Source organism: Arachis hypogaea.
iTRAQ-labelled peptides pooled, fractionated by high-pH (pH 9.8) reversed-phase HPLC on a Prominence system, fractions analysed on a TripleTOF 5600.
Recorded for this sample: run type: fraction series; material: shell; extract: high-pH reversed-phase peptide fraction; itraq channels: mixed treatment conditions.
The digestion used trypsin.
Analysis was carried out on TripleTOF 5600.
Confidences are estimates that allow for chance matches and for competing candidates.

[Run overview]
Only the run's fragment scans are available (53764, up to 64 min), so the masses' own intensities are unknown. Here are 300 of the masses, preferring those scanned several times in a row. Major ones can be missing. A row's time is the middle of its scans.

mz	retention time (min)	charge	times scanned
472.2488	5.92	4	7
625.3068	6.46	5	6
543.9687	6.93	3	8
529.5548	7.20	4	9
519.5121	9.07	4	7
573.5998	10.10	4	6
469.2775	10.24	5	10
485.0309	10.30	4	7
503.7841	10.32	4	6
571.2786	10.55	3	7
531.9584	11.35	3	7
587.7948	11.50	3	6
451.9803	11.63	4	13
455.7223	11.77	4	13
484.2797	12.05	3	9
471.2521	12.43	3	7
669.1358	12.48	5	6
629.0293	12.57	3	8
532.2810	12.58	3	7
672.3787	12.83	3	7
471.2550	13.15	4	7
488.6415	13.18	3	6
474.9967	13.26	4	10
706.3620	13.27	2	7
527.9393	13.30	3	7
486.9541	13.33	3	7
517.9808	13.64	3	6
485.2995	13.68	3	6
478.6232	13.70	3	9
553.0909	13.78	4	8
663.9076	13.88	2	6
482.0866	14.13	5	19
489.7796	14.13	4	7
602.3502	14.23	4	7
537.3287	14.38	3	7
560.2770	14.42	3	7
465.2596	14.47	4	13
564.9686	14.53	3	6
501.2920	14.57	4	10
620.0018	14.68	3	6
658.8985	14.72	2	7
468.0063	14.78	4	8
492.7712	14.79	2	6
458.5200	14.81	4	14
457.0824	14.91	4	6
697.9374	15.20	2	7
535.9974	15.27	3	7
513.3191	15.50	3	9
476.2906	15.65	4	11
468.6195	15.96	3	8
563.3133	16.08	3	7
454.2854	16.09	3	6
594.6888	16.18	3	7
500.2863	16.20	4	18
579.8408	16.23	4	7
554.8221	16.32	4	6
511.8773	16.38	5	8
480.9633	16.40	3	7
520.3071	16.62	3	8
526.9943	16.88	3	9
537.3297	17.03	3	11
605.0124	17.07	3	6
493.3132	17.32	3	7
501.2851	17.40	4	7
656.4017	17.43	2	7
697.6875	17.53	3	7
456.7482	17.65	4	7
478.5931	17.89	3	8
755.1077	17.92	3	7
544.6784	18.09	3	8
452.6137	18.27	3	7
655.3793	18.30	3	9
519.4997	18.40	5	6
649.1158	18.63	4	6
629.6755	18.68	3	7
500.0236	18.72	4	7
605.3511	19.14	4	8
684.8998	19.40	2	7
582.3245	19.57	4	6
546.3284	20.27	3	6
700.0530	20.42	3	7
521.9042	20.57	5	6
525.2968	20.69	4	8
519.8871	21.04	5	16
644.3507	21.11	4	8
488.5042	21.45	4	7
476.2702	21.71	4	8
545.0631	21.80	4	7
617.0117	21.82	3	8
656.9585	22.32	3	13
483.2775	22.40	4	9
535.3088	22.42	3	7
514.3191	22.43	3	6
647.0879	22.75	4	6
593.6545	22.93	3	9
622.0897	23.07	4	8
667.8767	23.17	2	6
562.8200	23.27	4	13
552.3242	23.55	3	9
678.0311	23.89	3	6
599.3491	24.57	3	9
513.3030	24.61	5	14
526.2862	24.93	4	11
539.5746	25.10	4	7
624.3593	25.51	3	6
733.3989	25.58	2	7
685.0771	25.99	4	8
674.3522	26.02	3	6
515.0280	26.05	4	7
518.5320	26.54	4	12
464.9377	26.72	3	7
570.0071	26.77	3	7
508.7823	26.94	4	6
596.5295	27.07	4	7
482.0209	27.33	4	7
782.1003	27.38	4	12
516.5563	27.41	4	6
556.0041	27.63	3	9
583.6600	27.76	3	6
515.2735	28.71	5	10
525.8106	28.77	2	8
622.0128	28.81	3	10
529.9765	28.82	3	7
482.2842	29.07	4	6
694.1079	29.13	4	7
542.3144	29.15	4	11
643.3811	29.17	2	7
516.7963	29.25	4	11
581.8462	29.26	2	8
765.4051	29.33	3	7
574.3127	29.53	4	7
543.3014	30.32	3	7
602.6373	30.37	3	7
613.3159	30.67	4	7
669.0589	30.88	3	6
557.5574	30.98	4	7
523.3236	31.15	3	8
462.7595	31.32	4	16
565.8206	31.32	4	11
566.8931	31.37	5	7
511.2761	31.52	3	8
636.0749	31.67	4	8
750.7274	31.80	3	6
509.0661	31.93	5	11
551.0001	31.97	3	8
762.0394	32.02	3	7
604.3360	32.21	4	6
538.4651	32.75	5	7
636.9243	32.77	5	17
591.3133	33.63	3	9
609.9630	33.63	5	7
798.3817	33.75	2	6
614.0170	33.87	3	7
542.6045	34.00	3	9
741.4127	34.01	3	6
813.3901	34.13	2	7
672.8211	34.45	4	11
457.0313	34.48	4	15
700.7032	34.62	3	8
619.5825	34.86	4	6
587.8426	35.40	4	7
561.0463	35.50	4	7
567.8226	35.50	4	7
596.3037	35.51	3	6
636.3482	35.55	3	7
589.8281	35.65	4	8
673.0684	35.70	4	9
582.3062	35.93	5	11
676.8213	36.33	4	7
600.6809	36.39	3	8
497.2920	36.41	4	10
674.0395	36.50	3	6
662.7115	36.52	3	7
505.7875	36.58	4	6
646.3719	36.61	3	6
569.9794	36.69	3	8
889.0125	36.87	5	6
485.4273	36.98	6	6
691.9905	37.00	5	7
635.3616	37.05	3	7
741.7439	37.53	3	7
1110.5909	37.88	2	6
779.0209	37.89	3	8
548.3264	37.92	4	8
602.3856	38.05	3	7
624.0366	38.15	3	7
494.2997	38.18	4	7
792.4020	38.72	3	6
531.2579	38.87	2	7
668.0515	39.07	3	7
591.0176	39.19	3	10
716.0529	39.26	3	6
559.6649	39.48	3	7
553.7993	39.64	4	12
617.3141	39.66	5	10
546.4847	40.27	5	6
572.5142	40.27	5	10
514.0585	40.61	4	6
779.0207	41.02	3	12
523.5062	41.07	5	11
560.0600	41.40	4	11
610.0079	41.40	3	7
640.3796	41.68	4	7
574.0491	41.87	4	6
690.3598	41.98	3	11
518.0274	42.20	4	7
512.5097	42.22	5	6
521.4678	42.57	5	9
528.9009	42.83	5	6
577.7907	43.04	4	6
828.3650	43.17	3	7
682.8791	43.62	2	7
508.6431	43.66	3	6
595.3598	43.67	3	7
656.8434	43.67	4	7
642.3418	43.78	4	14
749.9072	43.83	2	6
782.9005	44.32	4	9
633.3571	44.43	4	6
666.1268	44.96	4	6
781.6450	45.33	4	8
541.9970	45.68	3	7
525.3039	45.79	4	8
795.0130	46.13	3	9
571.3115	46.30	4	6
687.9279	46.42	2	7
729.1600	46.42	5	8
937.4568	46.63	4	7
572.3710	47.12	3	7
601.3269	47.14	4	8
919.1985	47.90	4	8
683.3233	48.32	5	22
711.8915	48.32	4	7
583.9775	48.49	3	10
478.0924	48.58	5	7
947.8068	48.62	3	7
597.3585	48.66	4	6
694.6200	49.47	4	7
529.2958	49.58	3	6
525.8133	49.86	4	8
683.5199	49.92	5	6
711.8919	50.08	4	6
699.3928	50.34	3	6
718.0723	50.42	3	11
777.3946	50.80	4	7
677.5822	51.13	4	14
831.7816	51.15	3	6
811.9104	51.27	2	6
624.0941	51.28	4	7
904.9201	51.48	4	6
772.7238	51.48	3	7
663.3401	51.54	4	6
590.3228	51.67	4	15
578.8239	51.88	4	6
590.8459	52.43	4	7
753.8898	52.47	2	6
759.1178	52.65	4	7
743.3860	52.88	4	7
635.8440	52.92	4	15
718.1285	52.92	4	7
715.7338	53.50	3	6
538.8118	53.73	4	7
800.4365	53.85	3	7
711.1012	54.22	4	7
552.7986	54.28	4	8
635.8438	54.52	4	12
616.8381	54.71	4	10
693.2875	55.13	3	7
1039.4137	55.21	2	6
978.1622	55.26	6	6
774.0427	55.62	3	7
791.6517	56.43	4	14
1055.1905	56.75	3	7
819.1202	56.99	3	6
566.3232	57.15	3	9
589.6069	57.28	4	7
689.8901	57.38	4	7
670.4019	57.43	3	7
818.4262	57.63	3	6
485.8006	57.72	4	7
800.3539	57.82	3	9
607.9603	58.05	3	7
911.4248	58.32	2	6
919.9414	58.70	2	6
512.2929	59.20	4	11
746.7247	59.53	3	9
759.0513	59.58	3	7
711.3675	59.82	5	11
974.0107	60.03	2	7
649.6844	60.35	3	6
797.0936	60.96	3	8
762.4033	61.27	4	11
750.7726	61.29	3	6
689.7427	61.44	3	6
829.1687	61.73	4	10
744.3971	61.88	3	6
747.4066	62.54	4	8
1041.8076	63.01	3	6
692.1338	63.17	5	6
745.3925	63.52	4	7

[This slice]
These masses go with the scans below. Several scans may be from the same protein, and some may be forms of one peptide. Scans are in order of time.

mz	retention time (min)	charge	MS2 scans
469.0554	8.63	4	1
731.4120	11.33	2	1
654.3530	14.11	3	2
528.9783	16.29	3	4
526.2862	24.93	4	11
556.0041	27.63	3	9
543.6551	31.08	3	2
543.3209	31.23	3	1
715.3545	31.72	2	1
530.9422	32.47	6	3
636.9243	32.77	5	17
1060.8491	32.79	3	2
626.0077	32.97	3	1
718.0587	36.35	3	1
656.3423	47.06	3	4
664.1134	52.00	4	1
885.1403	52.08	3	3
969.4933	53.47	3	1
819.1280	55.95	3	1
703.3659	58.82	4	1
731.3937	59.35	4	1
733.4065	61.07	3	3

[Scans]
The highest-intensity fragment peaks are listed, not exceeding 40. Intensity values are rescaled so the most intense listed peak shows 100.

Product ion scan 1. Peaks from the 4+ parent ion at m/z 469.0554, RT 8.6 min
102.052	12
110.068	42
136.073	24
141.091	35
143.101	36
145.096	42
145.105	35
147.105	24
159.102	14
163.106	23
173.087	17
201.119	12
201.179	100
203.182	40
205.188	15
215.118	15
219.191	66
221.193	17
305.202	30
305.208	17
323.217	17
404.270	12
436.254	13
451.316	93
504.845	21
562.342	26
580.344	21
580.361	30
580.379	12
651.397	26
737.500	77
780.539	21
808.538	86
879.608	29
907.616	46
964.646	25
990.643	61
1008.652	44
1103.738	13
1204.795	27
Marked peaks: 451.316 (y1) | 580.361 (y2) | 651.397 (y3) | 737.500 (b1) | 808.538 (b2) | 907.616 (b3) | 1008.652 (b4) | 504.845 (b4^2) | 562.342 (y2-18) | 990.643 (b4-18) | 1103.738 (b5-18) | 1204.795 (b6-18) | 879.608 (a3)
Leading candidate: [+304.2054]-K[+304.2054]AVTITAEK[+304.2054]
Probability correct: 99%
Also possible: none

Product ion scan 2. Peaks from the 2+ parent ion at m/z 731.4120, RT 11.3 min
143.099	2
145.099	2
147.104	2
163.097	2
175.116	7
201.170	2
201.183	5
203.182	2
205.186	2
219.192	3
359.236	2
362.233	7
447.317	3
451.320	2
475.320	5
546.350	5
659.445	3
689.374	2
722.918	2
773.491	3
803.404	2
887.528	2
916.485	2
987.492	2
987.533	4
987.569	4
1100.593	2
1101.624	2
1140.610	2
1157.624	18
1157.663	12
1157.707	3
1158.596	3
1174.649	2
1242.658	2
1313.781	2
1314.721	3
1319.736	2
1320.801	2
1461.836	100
Marked peaks: 175.116 (y1) | 359.236 (y3) | 803.404 (y7) | 916.485 (y8) | 987.533 (y9) | 1100.593 (y10) | 362.233 (b1) | 475.320 (b2) | 546.350 (b3) | 659.445 (b4) | 773.491 (b5) | 887.528 (b6) | 1174.649 (b9) | 1157.624 (b9-17) | 447.317 (a2) | 722.918 (parent-17^2) | 1461.836 (parent)
Leading candidate: [+304.2054]-GLAINNSEAIR
Probability correct: 99%
Also possible: none

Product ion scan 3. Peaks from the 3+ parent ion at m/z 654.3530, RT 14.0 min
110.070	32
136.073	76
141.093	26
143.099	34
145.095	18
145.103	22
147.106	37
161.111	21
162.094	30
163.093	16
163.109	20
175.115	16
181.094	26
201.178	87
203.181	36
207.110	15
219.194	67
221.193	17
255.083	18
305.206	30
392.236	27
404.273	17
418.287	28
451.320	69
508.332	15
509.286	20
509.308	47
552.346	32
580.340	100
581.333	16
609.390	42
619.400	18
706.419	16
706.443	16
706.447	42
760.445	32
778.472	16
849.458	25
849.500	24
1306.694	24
Marked peaks: 451.320 (y1) | 609.390 (y3) | 706.443 (y4) | 509.308 (b2) | 580.340 (b3) | 552.346 (a3)
Leading candidate: [+304.2054]-FGAPTAYDQPSAK[+304.2054]
Probability correct: 90%
Also possible: none

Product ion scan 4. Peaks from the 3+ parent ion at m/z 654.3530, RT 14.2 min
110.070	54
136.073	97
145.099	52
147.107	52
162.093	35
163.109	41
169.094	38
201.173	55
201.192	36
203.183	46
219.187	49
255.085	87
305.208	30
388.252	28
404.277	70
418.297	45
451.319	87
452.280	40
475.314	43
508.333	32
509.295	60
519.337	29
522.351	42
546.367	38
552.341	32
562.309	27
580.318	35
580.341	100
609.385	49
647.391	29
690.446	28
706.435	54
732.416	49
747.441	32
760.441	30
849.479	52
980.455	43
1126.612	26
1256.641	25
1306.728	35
The same precursor as scan 3 and at about the same time. Shared peaks include that scan's b2, b3, y1, y3 and y4.
Marked peaks: 451.319 (y1) | 522.351 (y2) | 609.385 (y3) | 706.435 (y4) | 452.280 (b1) | 509.295 (b2) | 580.341 (b3) | 849.479 (b6) | 760.441 (b5-18) | 552.341 (a3) | 136.073 (immonium Y)
Leading candidate: [+304.2054]-FGAPTAYDQPSAK[+304.2054]
Probability correct: 99%
Also possible: none

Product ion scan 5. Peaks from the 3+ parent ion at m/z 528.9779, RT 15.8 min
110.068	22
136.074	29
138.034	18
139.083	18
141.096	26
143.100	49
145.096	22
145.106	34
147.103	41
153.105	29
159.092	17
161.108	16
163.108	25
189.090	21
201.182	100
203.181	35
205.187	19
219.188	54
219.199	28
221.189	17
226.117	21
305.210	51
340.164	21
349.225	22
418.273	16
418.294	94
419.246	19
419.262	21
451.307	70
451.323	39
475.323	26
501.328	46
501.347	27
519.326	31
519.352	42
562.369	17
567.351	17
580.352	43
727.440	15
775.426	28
Marked peaks: 451.323 (y1) | 580.352 (y2) | 727.440 (y3) | 418.294 (b1) | 519.352 (b2) | 501.328 (b2-18) | 340.164 (internal PQN)
Leading candidate: [+304.2054]-LTPQNFEK[+304.2054]
Probability correct: 65%
Also possible: something else, probability 35%

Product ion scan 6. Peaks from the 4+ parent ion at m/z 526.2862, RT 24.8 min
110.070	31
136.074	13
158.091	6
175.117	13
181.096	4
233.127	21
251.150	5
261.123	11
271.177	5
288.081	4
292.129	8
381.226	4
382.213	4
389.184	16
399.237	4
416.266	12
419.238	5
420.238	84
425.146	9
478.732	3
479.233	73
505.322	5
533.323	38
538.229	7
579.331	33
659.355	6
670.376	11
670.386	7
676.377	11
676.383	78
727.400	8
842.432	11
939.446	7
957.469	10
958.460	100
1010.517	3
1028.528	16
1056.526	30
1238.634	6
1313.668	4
Marked peaks: 175.117 (y1) | 416.266 (y3) | 579.331 (y4) | 676.377 (y5) | 420.238 (b1) | 533.323 (b2) | 670.386 (b3) | 727.400 (b4) | 842.432 (b5) | 957.469 (b6) | 479.233 (b6^2) | 1056.526 (b7) | 1313.668 (b10) | 158.091 (y1-17) | 271.177 (y2-17) | 399.237 (y3-17) | 659.355 (y5-17) | 939.446 (b6-18) | 1238.634 (b9-18) | 505.322 (a2) | 1028.528 (a7) | 233.127 (internal PY-28) | 251.150 (internal IH) | 261.123 (internal PY) | 288.081 (internal GN[+0.9840]D) | 292.129 (internal YQ) | 389.184 (internal PYQ) | 110.070 (immonium H) | 136.074 (immonium Y)
Leading candidate: [+304.2054]-DIHGN[+0.9840]DVVTGIPYQIR
Probability correct: 99%
Also possible: none

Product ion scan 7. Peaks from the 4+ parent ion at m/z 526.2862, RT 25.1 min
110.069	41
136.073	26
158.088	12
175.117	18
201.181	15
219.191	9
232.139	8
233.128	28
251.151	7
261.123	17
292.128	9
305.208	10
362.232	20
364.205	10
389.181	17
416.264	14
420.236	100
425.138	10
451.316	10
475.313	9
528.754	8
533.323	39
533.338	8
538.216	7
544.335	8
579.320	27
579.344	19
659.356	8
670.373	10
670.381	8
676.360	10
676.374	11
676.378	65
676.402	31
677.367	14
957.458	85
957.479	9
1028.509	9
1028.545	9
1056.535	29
Same precursor as scan 6 and at about the same time. Shared peaks include scan 6's b2, b3, b6, b7, y1, y3, y4 and y5.
Marked peaks: 175.117 (y1) | 416.264 (y3) | 579.320 (y4) | 676.378 (y5) | 420.236 (b1) | 533.323 (b2) | 670.381 (b3) | 364.205 (b4^2) | 957.458 (b6) | 1056.535 (b7) | 659.356 (y5-17) | 233.128 (internal PY-28) | 251.151 (internal IH) | 261.123 (internal PY) | 292.128 (internal YQ) | 389.181 (internal PYQ) | 425.138 (internal HGN[+0.9840]D) | 110.069 (immonium H) | 136.073 (immonium Y)
Leading candidate: [+304.2054]-DIHGN[+0.9840]DVVTGIPYQIR
Probability correct: 85%
Also possible: [+304.2054]-DIHGNDVVTGIPYQIR selected as M+1, probability 10%
Either deamidation, or the instrument picked a heavier isotope.

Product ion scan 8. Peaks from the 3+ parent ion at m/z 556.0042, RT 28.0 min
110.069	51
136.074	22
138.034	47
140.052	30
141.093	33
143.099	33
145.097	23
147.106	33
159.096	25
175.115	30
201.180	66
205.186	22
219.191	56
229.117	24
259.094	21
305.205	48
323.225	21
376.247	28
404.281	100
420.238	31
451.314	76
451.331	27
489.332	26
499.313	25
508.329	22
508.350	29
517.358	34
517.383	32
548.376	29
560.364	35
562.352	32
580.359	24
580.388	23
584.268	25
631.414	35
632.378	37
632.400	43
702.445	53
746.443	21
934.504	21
Marked peaks: 451.314 (y1) | 580.359 (y2) | 376.247 (b1) | 489.332 (b2) | 560.364 (b3) | 631.414 (b4) | 702.445 (b5) | 562.352 (y2-18)
Leading candidate: [+304.2054]-AIAAAVEGVEK[+304.2054]
Probability correct: 99%
Also possible: none

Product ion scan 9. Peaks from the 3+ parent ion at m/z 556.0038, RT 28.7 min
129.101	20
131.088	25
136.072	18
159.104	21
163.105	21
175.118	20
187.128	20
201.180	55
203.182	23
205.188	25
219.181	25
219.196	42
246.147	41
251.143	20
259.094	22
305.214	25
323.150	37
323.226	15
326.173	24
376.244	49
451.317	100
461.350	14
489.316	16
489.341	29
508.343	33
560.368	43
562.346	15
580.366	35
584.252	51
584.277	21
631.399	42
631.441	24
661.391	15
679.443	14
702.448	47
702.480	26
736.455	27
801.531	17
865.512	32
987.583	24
The same precursor as scan 8. The peaks in common include scan 8's b1, b2, b3, b4, b5, y1 and y2.
Marked peaks: 451.317 (y1) | 580.366 (y2) | 736.455 (y4) | 376.244 (b1) | 489.341 (b2) | 560.368 (b3) | 631.399 (b4) | 702.448 (b5) | 987.583 (b8) | 562.346 (y2-18) | 305.214 (cleaved tag)
Leading candidate: [+304.2054]-AIAAAVEGVEK[+304.2054]
Probability correct: 99%
Also possible: none

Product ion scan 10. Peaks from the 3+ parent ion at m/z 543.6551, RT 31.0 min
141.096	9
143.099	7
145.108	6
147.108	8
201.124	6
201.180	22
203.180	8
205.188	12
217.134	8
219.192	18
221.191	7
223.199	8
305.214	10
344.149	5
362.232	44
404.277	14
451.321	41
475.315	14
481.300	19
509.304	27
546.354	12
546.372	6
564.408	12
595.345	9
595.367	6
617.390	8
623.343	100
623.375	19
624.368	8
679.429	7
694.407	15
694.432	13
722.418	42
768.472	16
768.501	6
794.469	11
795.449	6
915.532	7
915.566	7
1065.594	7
Marked peaks: 451.321 (y1) | 564.408 (y2) | 679.429 (y3) | 794.469 (y4) | 362.232 (b1) | 509.304 (b2) | 623.343 (b3) | 722.418 (b4) | 481.300 (a2) | 595.345 (a3) | 344.149 (internal IDN[+0.9840]) | 305.214 (cleaved tag)
Leading candidate: [+304.2054]-GFNVIDN[+0.9840]IK[+304.2054]
Probability correct: 80%
Also possible: [+304.2054]-GFNVIDNIK[+304.2054] selected as M+1, probability 15%
Either deamidation, or the instrument picked a heavier isotope.

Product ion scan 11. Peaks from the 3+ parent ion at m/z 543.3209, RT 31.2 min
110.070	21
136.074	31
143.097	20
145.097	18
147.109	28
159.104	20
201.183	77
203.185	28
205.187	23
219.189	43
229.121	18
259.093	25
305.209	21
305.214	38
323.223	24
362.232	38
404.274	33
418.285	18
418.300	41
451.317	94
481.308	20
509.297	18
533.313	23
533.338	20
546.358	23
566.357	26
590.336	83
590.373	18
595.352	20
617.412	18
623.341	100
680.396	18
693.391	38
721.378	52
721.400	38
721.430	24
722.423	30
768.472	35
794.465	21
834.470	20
Marked peaks: 451.317 (y1) | 362.232 (b1) | 509.297 (b2) | 623.341 (b3) | 722.423 (b4) | 481.308 (a2) | 595.352 (a3) | 305.209 (cleaved tag)
Leading candidate: [+304.2054]-GFNVIDNIK[+304.2054]
Probability correct: 99%
Also possible: none

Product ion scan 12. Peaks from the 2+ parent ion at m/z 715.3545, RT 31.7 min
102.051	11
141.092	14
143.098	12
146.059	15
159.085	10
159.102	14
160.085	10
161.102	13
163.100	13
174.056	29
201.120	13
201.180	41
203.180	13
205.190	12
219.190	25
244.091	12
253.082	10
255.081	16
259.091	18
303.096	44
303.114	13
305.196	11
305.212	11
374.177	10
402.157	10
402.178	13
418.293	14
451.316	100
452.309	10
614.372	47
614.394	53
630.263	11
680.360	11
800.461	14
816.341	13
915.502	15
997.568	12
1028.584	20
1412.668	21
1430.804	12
Marked peaks: 451.316 (y1) | 614.372 (y2) | 800.461 (y3) | 174.056 (b1) | 303.096 (b2) | 630.263 (b5) | 816.341 (b6) | 374.177 (a3) | 305.212 (cleaved tag)
Leading candidate: [+42.0106]-MEVNNWYK[+304.2054]
Probability correct: 99%
Also possible: none

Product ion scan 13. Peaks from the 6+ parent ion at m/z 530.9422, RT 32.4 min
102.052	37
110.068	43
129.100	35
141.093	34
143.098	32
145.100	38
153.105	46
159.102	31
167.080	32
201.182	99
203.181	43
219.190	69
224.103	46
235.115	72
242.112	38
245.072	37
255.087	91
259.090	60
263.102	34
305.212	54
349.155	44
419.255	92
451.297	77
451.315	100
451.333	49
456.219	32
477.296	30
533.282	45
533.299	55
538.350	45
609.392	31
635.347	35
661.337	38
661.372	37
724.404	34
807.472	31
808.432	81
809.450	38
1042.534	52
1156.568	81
Marked peaks: 451.315 (y1) | 538.350 (y2) | 609.392 (y3) | 724.404 (y4) | 419.255 (b1) | 533.299 (b2) | 808.432 (b5) | 1042.534 (b7) | 1156.568 (b8) | 635.347 (b9^2) | 224.103 (internal PSG-18) | 242.112 (internal PSG) | 305.212 (cleaved tag)
Leading candidate: [+304.2054]-NNAGFPHNIVFDEDEIPSGVDASK[+304.2054]
Probability correct: 90%
Also possible: none

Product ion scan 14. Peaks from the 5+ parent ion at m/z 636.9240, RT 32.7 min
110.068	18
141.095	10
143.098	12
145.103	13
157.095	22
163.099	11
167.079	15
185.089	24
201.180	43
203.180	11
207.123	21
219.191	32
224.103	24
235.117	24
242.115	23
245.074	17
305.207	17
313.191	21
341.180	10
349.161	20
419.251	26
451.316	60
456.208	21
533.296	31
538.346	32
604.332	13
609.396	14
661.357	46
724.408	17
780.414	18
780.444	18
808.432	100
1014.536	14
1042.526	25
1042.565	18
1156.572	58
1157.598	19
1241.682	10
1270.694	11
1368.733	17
The same neutral mass as scan 13, at another charge and at about the same time. Shared peaks include scan 13's b2, b5, b7, b8, y1, y2, y3 and y4.
Marked peaks: 451.316 (y1) | 538.346 (y2) | 609.396 (y3) | 724.408 (y4) | 419.251 (b1) | 533.296 (b2) | 604.332 (b3) | 661.357 (b4) | 808.432 (b5) | 1042.526 (b7) | 1156.572 (b8) | 1368.733 (b10) | 1014.536 (a7) | 157.095 (internal GV) | 207.123 (internal PH-28) | 235.117 (internal PH) | 245.074 (internal DE) | 341.180 (internal PSGV) | 349.161 (internal PHN) | 456.208 (internal PSGVD)
Leading candidate: [+304.2054]-NNAGFPHNIVFDEDEIPSGVDASK[+304.2054]
Probability correct: 99%
Also possible: none

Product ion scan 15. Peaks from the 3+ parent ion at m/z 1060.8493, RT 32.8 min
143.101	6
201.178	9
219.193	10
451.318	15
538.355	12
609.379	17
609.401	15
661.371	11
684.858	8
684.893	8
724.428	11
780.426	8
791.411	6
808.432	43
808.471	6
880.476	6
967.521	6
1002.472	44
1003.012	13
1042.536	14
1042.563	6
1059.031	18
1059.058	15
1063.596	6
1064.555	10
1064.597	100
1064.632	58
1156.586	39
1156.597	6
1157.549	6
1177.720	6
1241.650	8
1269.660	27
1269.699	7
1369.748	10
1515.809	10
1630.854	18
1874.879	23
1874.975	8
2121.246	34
The same neutral mass as scan 14, at another charge and at about the same time. Shared peaks include that scan's b5, b7, b8, y1 and y2.
Marked peaks: 451.318 (y1) | 538.355 (y2) | 609.379 (y3) | 724.428 (y4) | 967.521 (y7) | 1064.597 (y8) | 808.432 (b5) | 1042.536 (b7) | 1156.586 (b8) | 1269.660 (b9) | 684.858 (b10^2) | 1515.809 (b11) | 1630.854 (b12) | 1874.879 (b14) | 1002.472 (b15^2) | 1059.031 (b16^2) | 791.411 (b5-17)
Leading candidate: [+304.2054]-NNAGFPHNIVFDEDEIPSGVDASK[+304.2054]
Probability correct: 99%
Also possible: none

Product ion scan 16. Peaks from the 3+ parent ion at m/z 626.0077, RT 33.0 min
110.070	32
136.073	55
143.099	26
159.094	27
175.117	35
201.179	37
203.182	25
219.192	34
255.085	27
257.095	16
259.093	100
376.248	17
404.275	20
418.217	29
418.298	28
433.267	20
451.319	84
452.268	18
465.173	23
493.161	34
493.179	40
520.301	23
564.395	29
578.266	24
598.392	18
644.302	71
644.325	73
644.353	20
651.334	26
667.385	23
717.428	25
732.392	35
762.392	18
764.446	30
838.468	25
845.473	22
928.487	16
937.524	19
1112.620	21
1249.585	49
Marked peaks: 175.117 (y1) | 732.392 (y7) | 928.487 (y9) | 433.267 (b2) | 520.301 (b3) | 651.334 (b4) | 644.325 (y6-17)
Leading candidate: [+304.2054]-GASMLPSPVAQMGGLR
Probability correct: 90%
Also possible: none

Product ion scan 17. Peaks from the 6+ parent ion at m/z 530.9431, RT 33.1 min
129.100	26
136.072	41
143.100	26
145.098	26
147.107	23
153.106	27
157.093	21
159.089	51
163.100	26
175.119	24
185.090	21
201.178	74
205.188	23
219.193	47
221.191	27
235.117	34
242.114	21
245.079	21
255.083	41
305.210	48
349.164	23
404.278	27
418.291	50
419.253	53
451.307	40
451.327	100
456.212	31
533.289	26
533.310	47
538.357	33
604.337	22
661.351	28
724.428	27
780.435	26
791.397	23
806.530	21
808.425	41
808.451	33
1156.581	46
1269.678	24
Same precursor as scan 13. Shared peaks include scan 13's b1, b2, b5, b8 and y2.
Marked peaks: 538.357 (y2) | 724.428 (y4) | 419.253 (b1) | 533.289 (b2) | 604.337 (b3) | 661.351 (b4) | 808.425 (b5) | 1156.581 (b8) | 1269.678 (b9) | 791.397 (b5-17) | 780.435 (a5) | 242.114 (internal PSG) | 349.164 (internal PHN) | 456.212 (internal PSGVD)
Leading candidate: [+304.2054]-NNAGFPHNIVFDEDEIPSGVDASK[+304.2054]
Probability correct: 90%
Also possible: none

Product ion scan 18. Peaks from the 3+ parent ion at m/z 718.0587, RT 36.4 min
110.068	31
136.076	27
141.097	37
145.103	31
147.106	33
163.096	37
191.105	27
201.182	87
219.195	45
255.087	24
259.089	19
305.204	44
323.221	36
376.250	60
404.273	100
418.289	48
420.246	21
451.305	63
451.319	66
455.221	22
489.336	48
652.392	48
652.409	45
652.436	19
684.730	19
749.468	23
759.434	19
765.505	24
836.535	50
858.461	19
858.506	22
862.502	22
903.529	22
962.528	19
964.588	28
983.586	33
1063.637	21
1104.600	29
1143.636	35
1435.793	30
Marked peaks: -
Leading candidate: not identified

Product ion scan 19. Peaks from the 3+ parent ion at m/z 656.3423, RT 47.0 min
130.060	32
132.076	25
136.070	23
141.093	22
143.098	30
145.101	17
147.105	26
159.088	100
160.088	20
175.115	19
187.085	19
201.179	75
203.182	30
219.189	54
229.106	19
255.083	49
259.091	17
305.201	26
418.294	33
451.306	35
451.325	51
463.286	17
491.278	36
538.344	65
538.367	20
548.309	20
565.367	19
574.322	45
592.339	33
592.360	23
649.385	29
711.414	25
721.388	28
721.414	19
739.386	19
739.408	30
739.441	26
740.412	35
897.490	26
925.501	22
Marked peaks: 451.325 (y1) | 538.344 (y2) | 592.339 (b2) | 739.408 (b3) | 925.501 (b4) | 649.385 (y3-17) | 574.322 (b2-18) | 721.388 (b3-18) | 711.414 (a3) | 897.490 (a4)
Leading candidate: [+304.2054]-WTFWFDNQSK[+304.2054]
Probability correct: 99%
Also possible: none

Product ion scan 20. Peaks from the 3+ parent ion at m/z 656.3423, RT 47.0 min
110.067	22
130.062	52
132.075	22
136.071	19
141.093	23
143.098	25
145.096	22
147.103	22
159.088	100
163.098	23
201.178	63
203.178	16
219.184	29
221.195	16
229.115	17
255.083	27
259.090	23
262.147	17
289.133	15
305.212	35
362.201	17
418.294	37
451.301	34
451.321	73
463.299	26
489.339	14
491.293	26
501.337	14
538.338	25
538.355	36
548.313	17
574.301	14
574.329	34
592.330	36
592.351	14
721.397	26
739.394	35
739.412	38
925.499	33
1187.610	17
Same precursor as scan 19 and at about the same time. The peaks in common include scan 19's b2, b3, b4, y1 and y2.
Marked peaks: 451.321 (y1) | 538.355 (y2) | 491.293 (b1) | 592.330 (b2) | 739.412 (b3) | 925.499 (b4) | 1187.610 (b6) | 574.329 (b2-18) | 721.397 (b3-18) | 463.299 (a1) | 305.212 (cleaved tag)
Leading candidate: [+304.2054]-WTFWFDNQSK[+304.2054]
Probability correct: 99%
Also possible: none

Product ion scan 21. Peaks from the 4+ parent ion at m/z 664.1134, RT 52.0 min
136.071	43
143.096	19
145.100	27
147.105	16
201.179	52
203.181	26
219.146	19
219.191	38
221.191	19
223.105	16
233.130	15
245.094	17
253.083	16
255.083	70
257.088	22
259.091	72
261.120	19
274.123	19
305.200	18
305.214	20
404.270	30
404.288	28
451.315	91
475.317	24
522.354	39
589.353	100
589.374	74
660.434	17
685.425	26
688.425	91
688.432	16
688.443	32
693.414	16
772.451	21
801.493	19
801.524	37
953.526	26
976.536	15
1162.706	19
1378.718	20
Marked peaks: 451.315 (y1) | 522.354 (y2) | 685.425 (y3) | 772.451 (y4) | 976.536 (y6) | 1378.718 (y10) | 404.288 (b1) | 475.317 (b2) | 589.353 (b3) | 688.432 (b4) | 801.524 (b5) | 660.434 (a4) | 305.214 (cleaved tag)
Leading candidate: [+304.2054]-VANVIFVDLPM[+15.9949]GTGFSYAK[+304.2054]
Probability correct: 99%
Also possible: none

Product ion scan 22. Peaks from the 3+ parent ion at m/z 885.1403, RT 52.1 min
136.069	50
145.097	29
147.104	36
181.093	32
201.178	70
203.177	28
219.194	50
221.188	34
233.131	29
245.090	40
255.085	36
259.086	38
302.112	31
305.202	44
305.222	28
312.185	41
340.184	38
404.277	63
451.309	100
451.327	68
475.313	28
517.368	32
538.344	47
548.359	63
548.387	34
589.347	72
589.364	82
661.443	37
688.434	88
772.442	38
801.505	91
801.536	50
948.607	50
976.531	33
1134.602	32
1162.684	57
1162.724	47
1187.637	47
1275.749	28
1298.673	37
Same neutral mass as scan 21, at another charge and at about the same time. Recurring here: that scan's b2, b3, b4, b5, y1, y4 and y6.
Marked peaks: 451.309 (y1) | 772.442 (y4) | 976.531 (y6) | 1134.602 (y8) | 404.277 (b1) | 475.313 (b2) | 589.364 (b3) | 688.434 (b4) | 801.505 (b5) | 1162.684 (b8) | 1275.749 (b9) | 302.112 (internal PM[+15.9949]G)
Leading candidate: [+304.2054]-VANVIFVDLPM[+15.9949]GTGFSYAK[+304.2054]
Probability correct: 99%
Also possible: none

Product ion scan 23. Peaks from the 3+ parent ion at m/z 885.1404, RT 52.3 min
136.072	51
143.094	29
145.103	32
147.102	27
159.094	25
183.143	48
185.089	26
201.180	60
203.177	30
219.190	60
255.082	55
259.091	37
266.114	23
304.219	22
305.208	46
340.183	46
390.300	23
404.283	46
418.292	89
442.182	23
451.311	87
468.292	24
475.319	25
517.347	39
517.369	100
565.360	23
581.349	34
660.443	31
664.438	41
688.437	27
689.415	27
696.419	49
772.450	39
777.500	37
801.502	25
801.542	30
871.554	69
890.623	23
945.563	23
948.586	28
Same precursor as scan 22 and at about the same time. Recurring here: that scan's b1, b2, b4, b5, y1 and y4.
Marked peaks: 451.311 (y1) | 772.450 (y4) | 404.283 (b1) | 475.319 (b2) | 688.437 (b4) | 801.502 (b5) | 948.586 (b6)
Leading candidate: [+304.2054]-VANVIFVDLPM[+15.9949]GTGFSYAK[+304.2054]
Probability correct: 90%
Also possible: none

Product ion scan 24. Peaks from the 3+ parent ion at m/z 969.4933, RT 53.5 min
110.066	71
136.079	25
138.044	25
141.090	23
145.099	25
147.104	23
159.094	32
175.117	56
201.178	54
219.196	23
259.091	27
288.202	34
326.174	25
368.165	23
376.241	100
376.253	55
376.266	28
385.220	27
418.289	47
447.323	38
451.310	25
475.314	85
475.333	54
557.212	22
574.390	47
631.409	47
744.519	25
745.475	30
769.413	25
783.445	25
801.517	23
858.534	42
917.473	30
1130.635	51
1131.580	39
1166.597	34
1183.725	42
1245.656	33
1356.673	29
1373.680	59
Marked peaks: 175.117 (y1) | 288.202 (y2) | 769.413 (y6) | 1373.680 (y11) | 376.253 (b1) | 475.314 (b2) | 574.390 (b3) | 631.409 (b4) | 801.517 (b6) | 858.534 (b7) | 385.220 (y3-17) | 1356.673 (y11-17) | 447.323 (a2)
Leading candidate: [+304.2054]-AVVGIGGPLDHPDQN[+0.9840]TLFGYFNIR selected as M+1
Probability correct: 65%
Also possible: [+304.2054]-AVVGIGGPLDHPDQ[+0.9840]NTLFGYFNIR selected as M+1, probability 20%; something else, probability 15%

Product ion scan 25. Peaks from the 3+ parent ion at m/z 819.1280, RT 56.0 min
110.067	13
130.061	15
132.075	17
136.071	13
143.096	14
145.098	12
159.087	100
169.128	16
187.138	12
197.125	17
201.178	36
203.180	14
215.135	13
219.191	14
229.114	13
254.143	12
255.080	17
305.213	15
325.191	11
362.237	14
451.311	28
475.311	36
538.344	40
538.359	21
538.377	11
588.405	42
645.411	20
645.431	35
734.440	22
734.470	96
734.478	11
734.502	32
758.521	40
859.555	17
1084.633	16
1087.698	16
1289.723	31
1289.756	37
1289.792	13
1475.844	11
Marked peaks: 451.311 (y1) | 538.344 (y2) | 734.470 (y4) | 362.237 (b1) | 475.311 (b2) | 588.405 (b3) | 645.431 (b4) | 758.521 (b5) | 859.555 (b6) | 1289.723 (b10) | 305.213 (cleaved tag)
Leading candidate: [+304.2054]-GLIGITLDSDWFVPVSK[+304.2054]
Probability correct: 99%
Also possible: none

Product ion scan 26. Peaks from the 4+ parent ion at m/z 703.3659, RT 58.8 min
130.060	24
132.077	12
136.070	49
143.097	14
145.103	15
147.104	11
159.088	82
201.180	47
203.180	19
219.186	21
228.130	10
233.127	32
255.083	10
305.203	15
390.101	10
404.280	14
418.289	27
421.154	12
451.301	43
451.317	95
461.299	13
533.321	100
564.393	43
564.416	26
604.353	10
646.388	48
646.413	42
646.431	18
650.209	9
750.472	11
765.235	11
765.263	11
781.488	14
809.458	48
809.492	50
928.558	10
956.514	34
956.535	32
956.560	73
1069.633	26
Marked peaks: 451.317 (y1) | 564.393 (y2) | 750.472 (y3) | 418.289 (b1) | 533.321 (b2) | 646.413 (b3) | 809.458 (b4) | 956.535 (b5) | 1069.633 (b6) | 421.154 (internal PYC[+57.0215])
Leading candidate: [+304.2054]-IDLYFILNPYC[+57.0215]NDDWLK[+304.2054]
Probability correct: 99%
Also possible: none

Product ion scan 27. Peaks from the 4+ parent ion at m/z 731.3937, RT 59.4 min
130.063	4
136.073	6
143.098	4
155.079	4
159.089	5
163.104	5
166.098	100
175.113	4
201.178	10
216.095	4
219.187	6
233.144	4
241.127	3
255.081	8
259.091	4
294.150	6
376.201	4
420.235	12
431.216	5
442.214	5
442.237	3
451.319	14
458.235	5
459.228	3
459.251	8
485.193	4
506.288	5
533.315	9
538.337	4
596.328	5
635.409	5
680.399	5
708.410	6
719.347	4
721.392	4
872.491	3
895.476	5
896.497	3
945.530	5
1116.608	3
Marked peaks: 451.319 (y1) | 708.410 (y3) | 420.235 (b1) | 533.315 (b2) | 680.399 (b3) | 895.476 (b5) | 136.073 (immonium Y)
Leading candidate: [+304.2054]-DLFSQISSQLLSDSLLYEQK[+304.2054]
Probability correct: 90%
Also possible: none

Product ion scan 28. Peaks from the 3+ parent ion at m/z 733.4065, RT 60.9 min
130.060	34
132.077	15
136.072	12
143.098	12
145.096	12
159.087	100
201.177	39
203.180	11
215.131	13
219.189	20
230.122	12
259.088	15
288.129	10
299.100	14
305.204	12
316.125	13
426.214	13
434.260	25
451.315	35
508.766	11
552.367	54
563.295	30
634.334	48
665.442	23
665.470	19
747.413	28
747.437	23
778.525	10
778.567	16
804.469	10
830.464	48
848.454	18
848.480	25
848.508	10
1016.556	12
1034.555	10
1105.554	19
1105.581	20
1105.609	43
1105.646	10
Marked peaks: 451.315 (y1) | 552.367 (y2) | 665.442 (y3) | 778.525 (y4) | 434.260 (b1) | 563.295 (b2) | 634.334 (b3) | 747.413 (b4) | 848.454 (b5) | 1034.555 (b6) | 1105.581 (b7) | 830.464 (b5-18) | 1016.556 (b6-18) | 316.125 (internal WE)
Leading candidate: [+304.2054]-EEAITWAWELLTK[+304.2054]
Probability correct: 99%
Also possible: none

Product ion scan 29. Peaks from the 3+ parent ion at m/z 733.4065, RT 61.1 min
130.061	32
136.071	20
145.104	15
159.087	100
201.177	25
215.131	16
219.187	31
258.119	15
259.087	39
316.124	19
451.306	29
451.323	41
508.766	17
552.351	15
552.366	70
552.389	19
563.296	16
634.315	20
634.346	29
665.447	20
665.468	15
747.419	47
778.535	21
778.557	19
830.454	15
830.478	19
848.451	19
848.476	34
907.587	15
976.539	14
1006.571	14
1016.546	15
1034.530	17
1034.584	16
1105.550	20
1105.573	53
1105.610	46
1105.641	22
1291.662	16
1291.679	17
Same precursor as scan 28 and at about the same time. Recurring here: that scan's b2, b3, b4, b7, y1, y2, y3 and y4.
Marked peaks: 451.323 (y1) | 552.366 (y2) | 665.447 (y3) | 778.535 (y4) | 907.587 (y5) | 563.296 (b2) | 634.346 (b3) | 747.419 (b4) | 848.476 (b5) | 1034.530 (b6) | 1105.573 (b7) | 1291.662 (b8) | 830.454 (b5-18) | 1016.546 (b6-18)
Leading candidate: [+304.2054]-EEAITWAWELLTK[+304.2054]
Probability correct: 99%
Also possible: none

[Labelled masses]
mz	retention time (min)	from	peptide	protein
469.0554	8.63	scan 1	[+304.2054]-K[+304.2054]AVTITAEK[+304.2054]	Alanine--tRNA ligase (A0A445A7V3)
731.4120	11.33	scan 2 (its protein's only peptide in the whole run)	[+304.2054]-GLAINNSEAIR	Ubiquitin carboxyl-terminal hydrolase (A0A444ZR72) (rests on one peptide)
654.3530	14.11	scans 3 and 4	[+304.2054]-FGAPTAYDQPSAK[+304.2054]	a variant or close relative of Eukaryotic translation initiation factor 4G (A0A445CUS7)
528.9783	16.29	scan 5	[+304.2054]-LTPQNFEK[+304.2054] (uncertain)	Eukaryotic translation initiation factor 4G (A0A445CUS7), if the peptide is right
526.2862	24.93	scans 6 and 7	[+304.2054]-DIHGN[+0.9840]DVVTGIPYQIR	Uncharacterized protein (A0A444YYC7)
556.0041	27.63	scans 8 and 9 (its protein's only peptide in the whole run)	[+304.2054]-AIAAAVEGVEK[+304.2054]	CBS domain-containing protein (A0A444XWK4) (rests on one peptide)
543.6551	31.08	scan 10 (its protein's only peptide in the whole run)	[+304.2054]-GFNVIDN[+0.9840]IK[+304.2054] (uncertain)	Peroxidase (A0A6B9V944) (rests on one peptide)
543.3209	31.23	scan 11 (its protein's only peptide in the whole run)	[+304.2054]-GFNVIDNIK[+304.2054]	Peroxidase (A0A6B9V944) (rests on one peptide)
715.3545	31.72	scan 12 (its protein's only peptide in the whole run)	[+42.0106]-MEVNNWYK[+304.2054]	Acyl-CoA-binding domain-containing protein (A0A444XRI9) (rests on one peptide)
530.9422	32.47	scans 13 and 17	[+304.2054]-NNAGFPHNIVFDEDEIPSGVDASK[+304.2054]	Plastocyanin (A0A445BRM4)
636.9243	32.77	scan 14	[+304.2054]-NNAGFPHNIVFDEDEIPSGVDASK[+304.2054]	Plastocyanin (A0A445BRM4)
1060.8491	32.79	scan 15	[+304.2054]-NNAGFPHNIVFDEDEIPSGVDASK[+304.2054]	Plastocyanin (A0A445BRM4)
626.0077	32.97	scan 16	[+304.2054]-GASMLPSPVAQMGGLR	Eukaryotic translation initiation factor 4G (A0A445CUS7)
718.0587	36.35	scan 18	unknown	-
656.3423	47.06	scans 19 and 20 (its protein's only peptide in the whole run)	[+304.2054]-WTFWFDNQSK[+304.2054]	eIF(iso)4E (rests on one peptide)
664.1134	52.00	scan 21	[+304.2054]-VANVIFVDLPM[+15.9949]GTGFSYAK[+304.2054]	Serine carboxypeptidase-like (A0A445EBW9)
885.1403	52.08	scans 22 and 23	[+304.2054]-VANVIFVDLPM[+15.9949]GTGFSYAK[+304.2054]	Serine carboxypeptidase-like (A0A445EBW9)
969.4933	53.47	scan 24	[+304.2054]-AVVGIGGPLDHPDQN[+0.9840]TLFGYFNIR selected as M+1 (uncertain)	Uncharacterized protein (A0A444YYC7)
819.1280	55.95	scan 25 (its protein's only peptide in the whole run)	[+304.2054]-GLIGITLDSDWFVPVSK[+304.2054]	Beta-glucosidase (A0A445E446) (rests on one peptide)
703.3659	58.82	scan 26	[+304.2054]-IDLYFILNPYC[+57.0215]NDDWLK[+304.2054]	Serine carboxypeptidase-like (A0A445EBW9)
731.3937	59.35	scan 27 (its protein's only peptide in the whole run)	[+304.2054]-DLFSQISSQLLSDSLLYEQK[+304.2054]	Nucleolar 27S pre-rRNA processing Urb2/Npa2 C-terminal domain-containing protein (A0A445A805) (rests on one peptide)
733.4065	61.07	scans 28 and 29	[+304.2054]-EEAITWAWELLTK[+304.2054]	Alanine--tRNA ligase (A0A445A7V3)

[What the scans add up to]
- Scans 1, 28 and 29: 2 peptides of Alanine--tRNA ligase (Ahy_B03g067845, A0A445A7V3). These scans cover residues 170-182 and 922-930 of its 1048 residues.
- Scans 3, 4 and 16: 2 peptides of Eukaryotic translation initiation factor 4G (Ahy_A06g029968, A0A445CUS7) or of its close relatives. Scan 5 may belong here too.
- Scans 6, 7 and 24: 2 peptides of Uncharacterized protein (Ahy_B05g074259, A0A444YYC7). These scans cover residues 34-49 and 140-163 of its 231 residues.
- Scans 21, 22, 23 and 26: 2 peptides of Serine carboxypeptidase-like (Ahy_A02g007117, A0A445EBW9). These scans cover residues 132-150 and 285-301 of its 474 residues.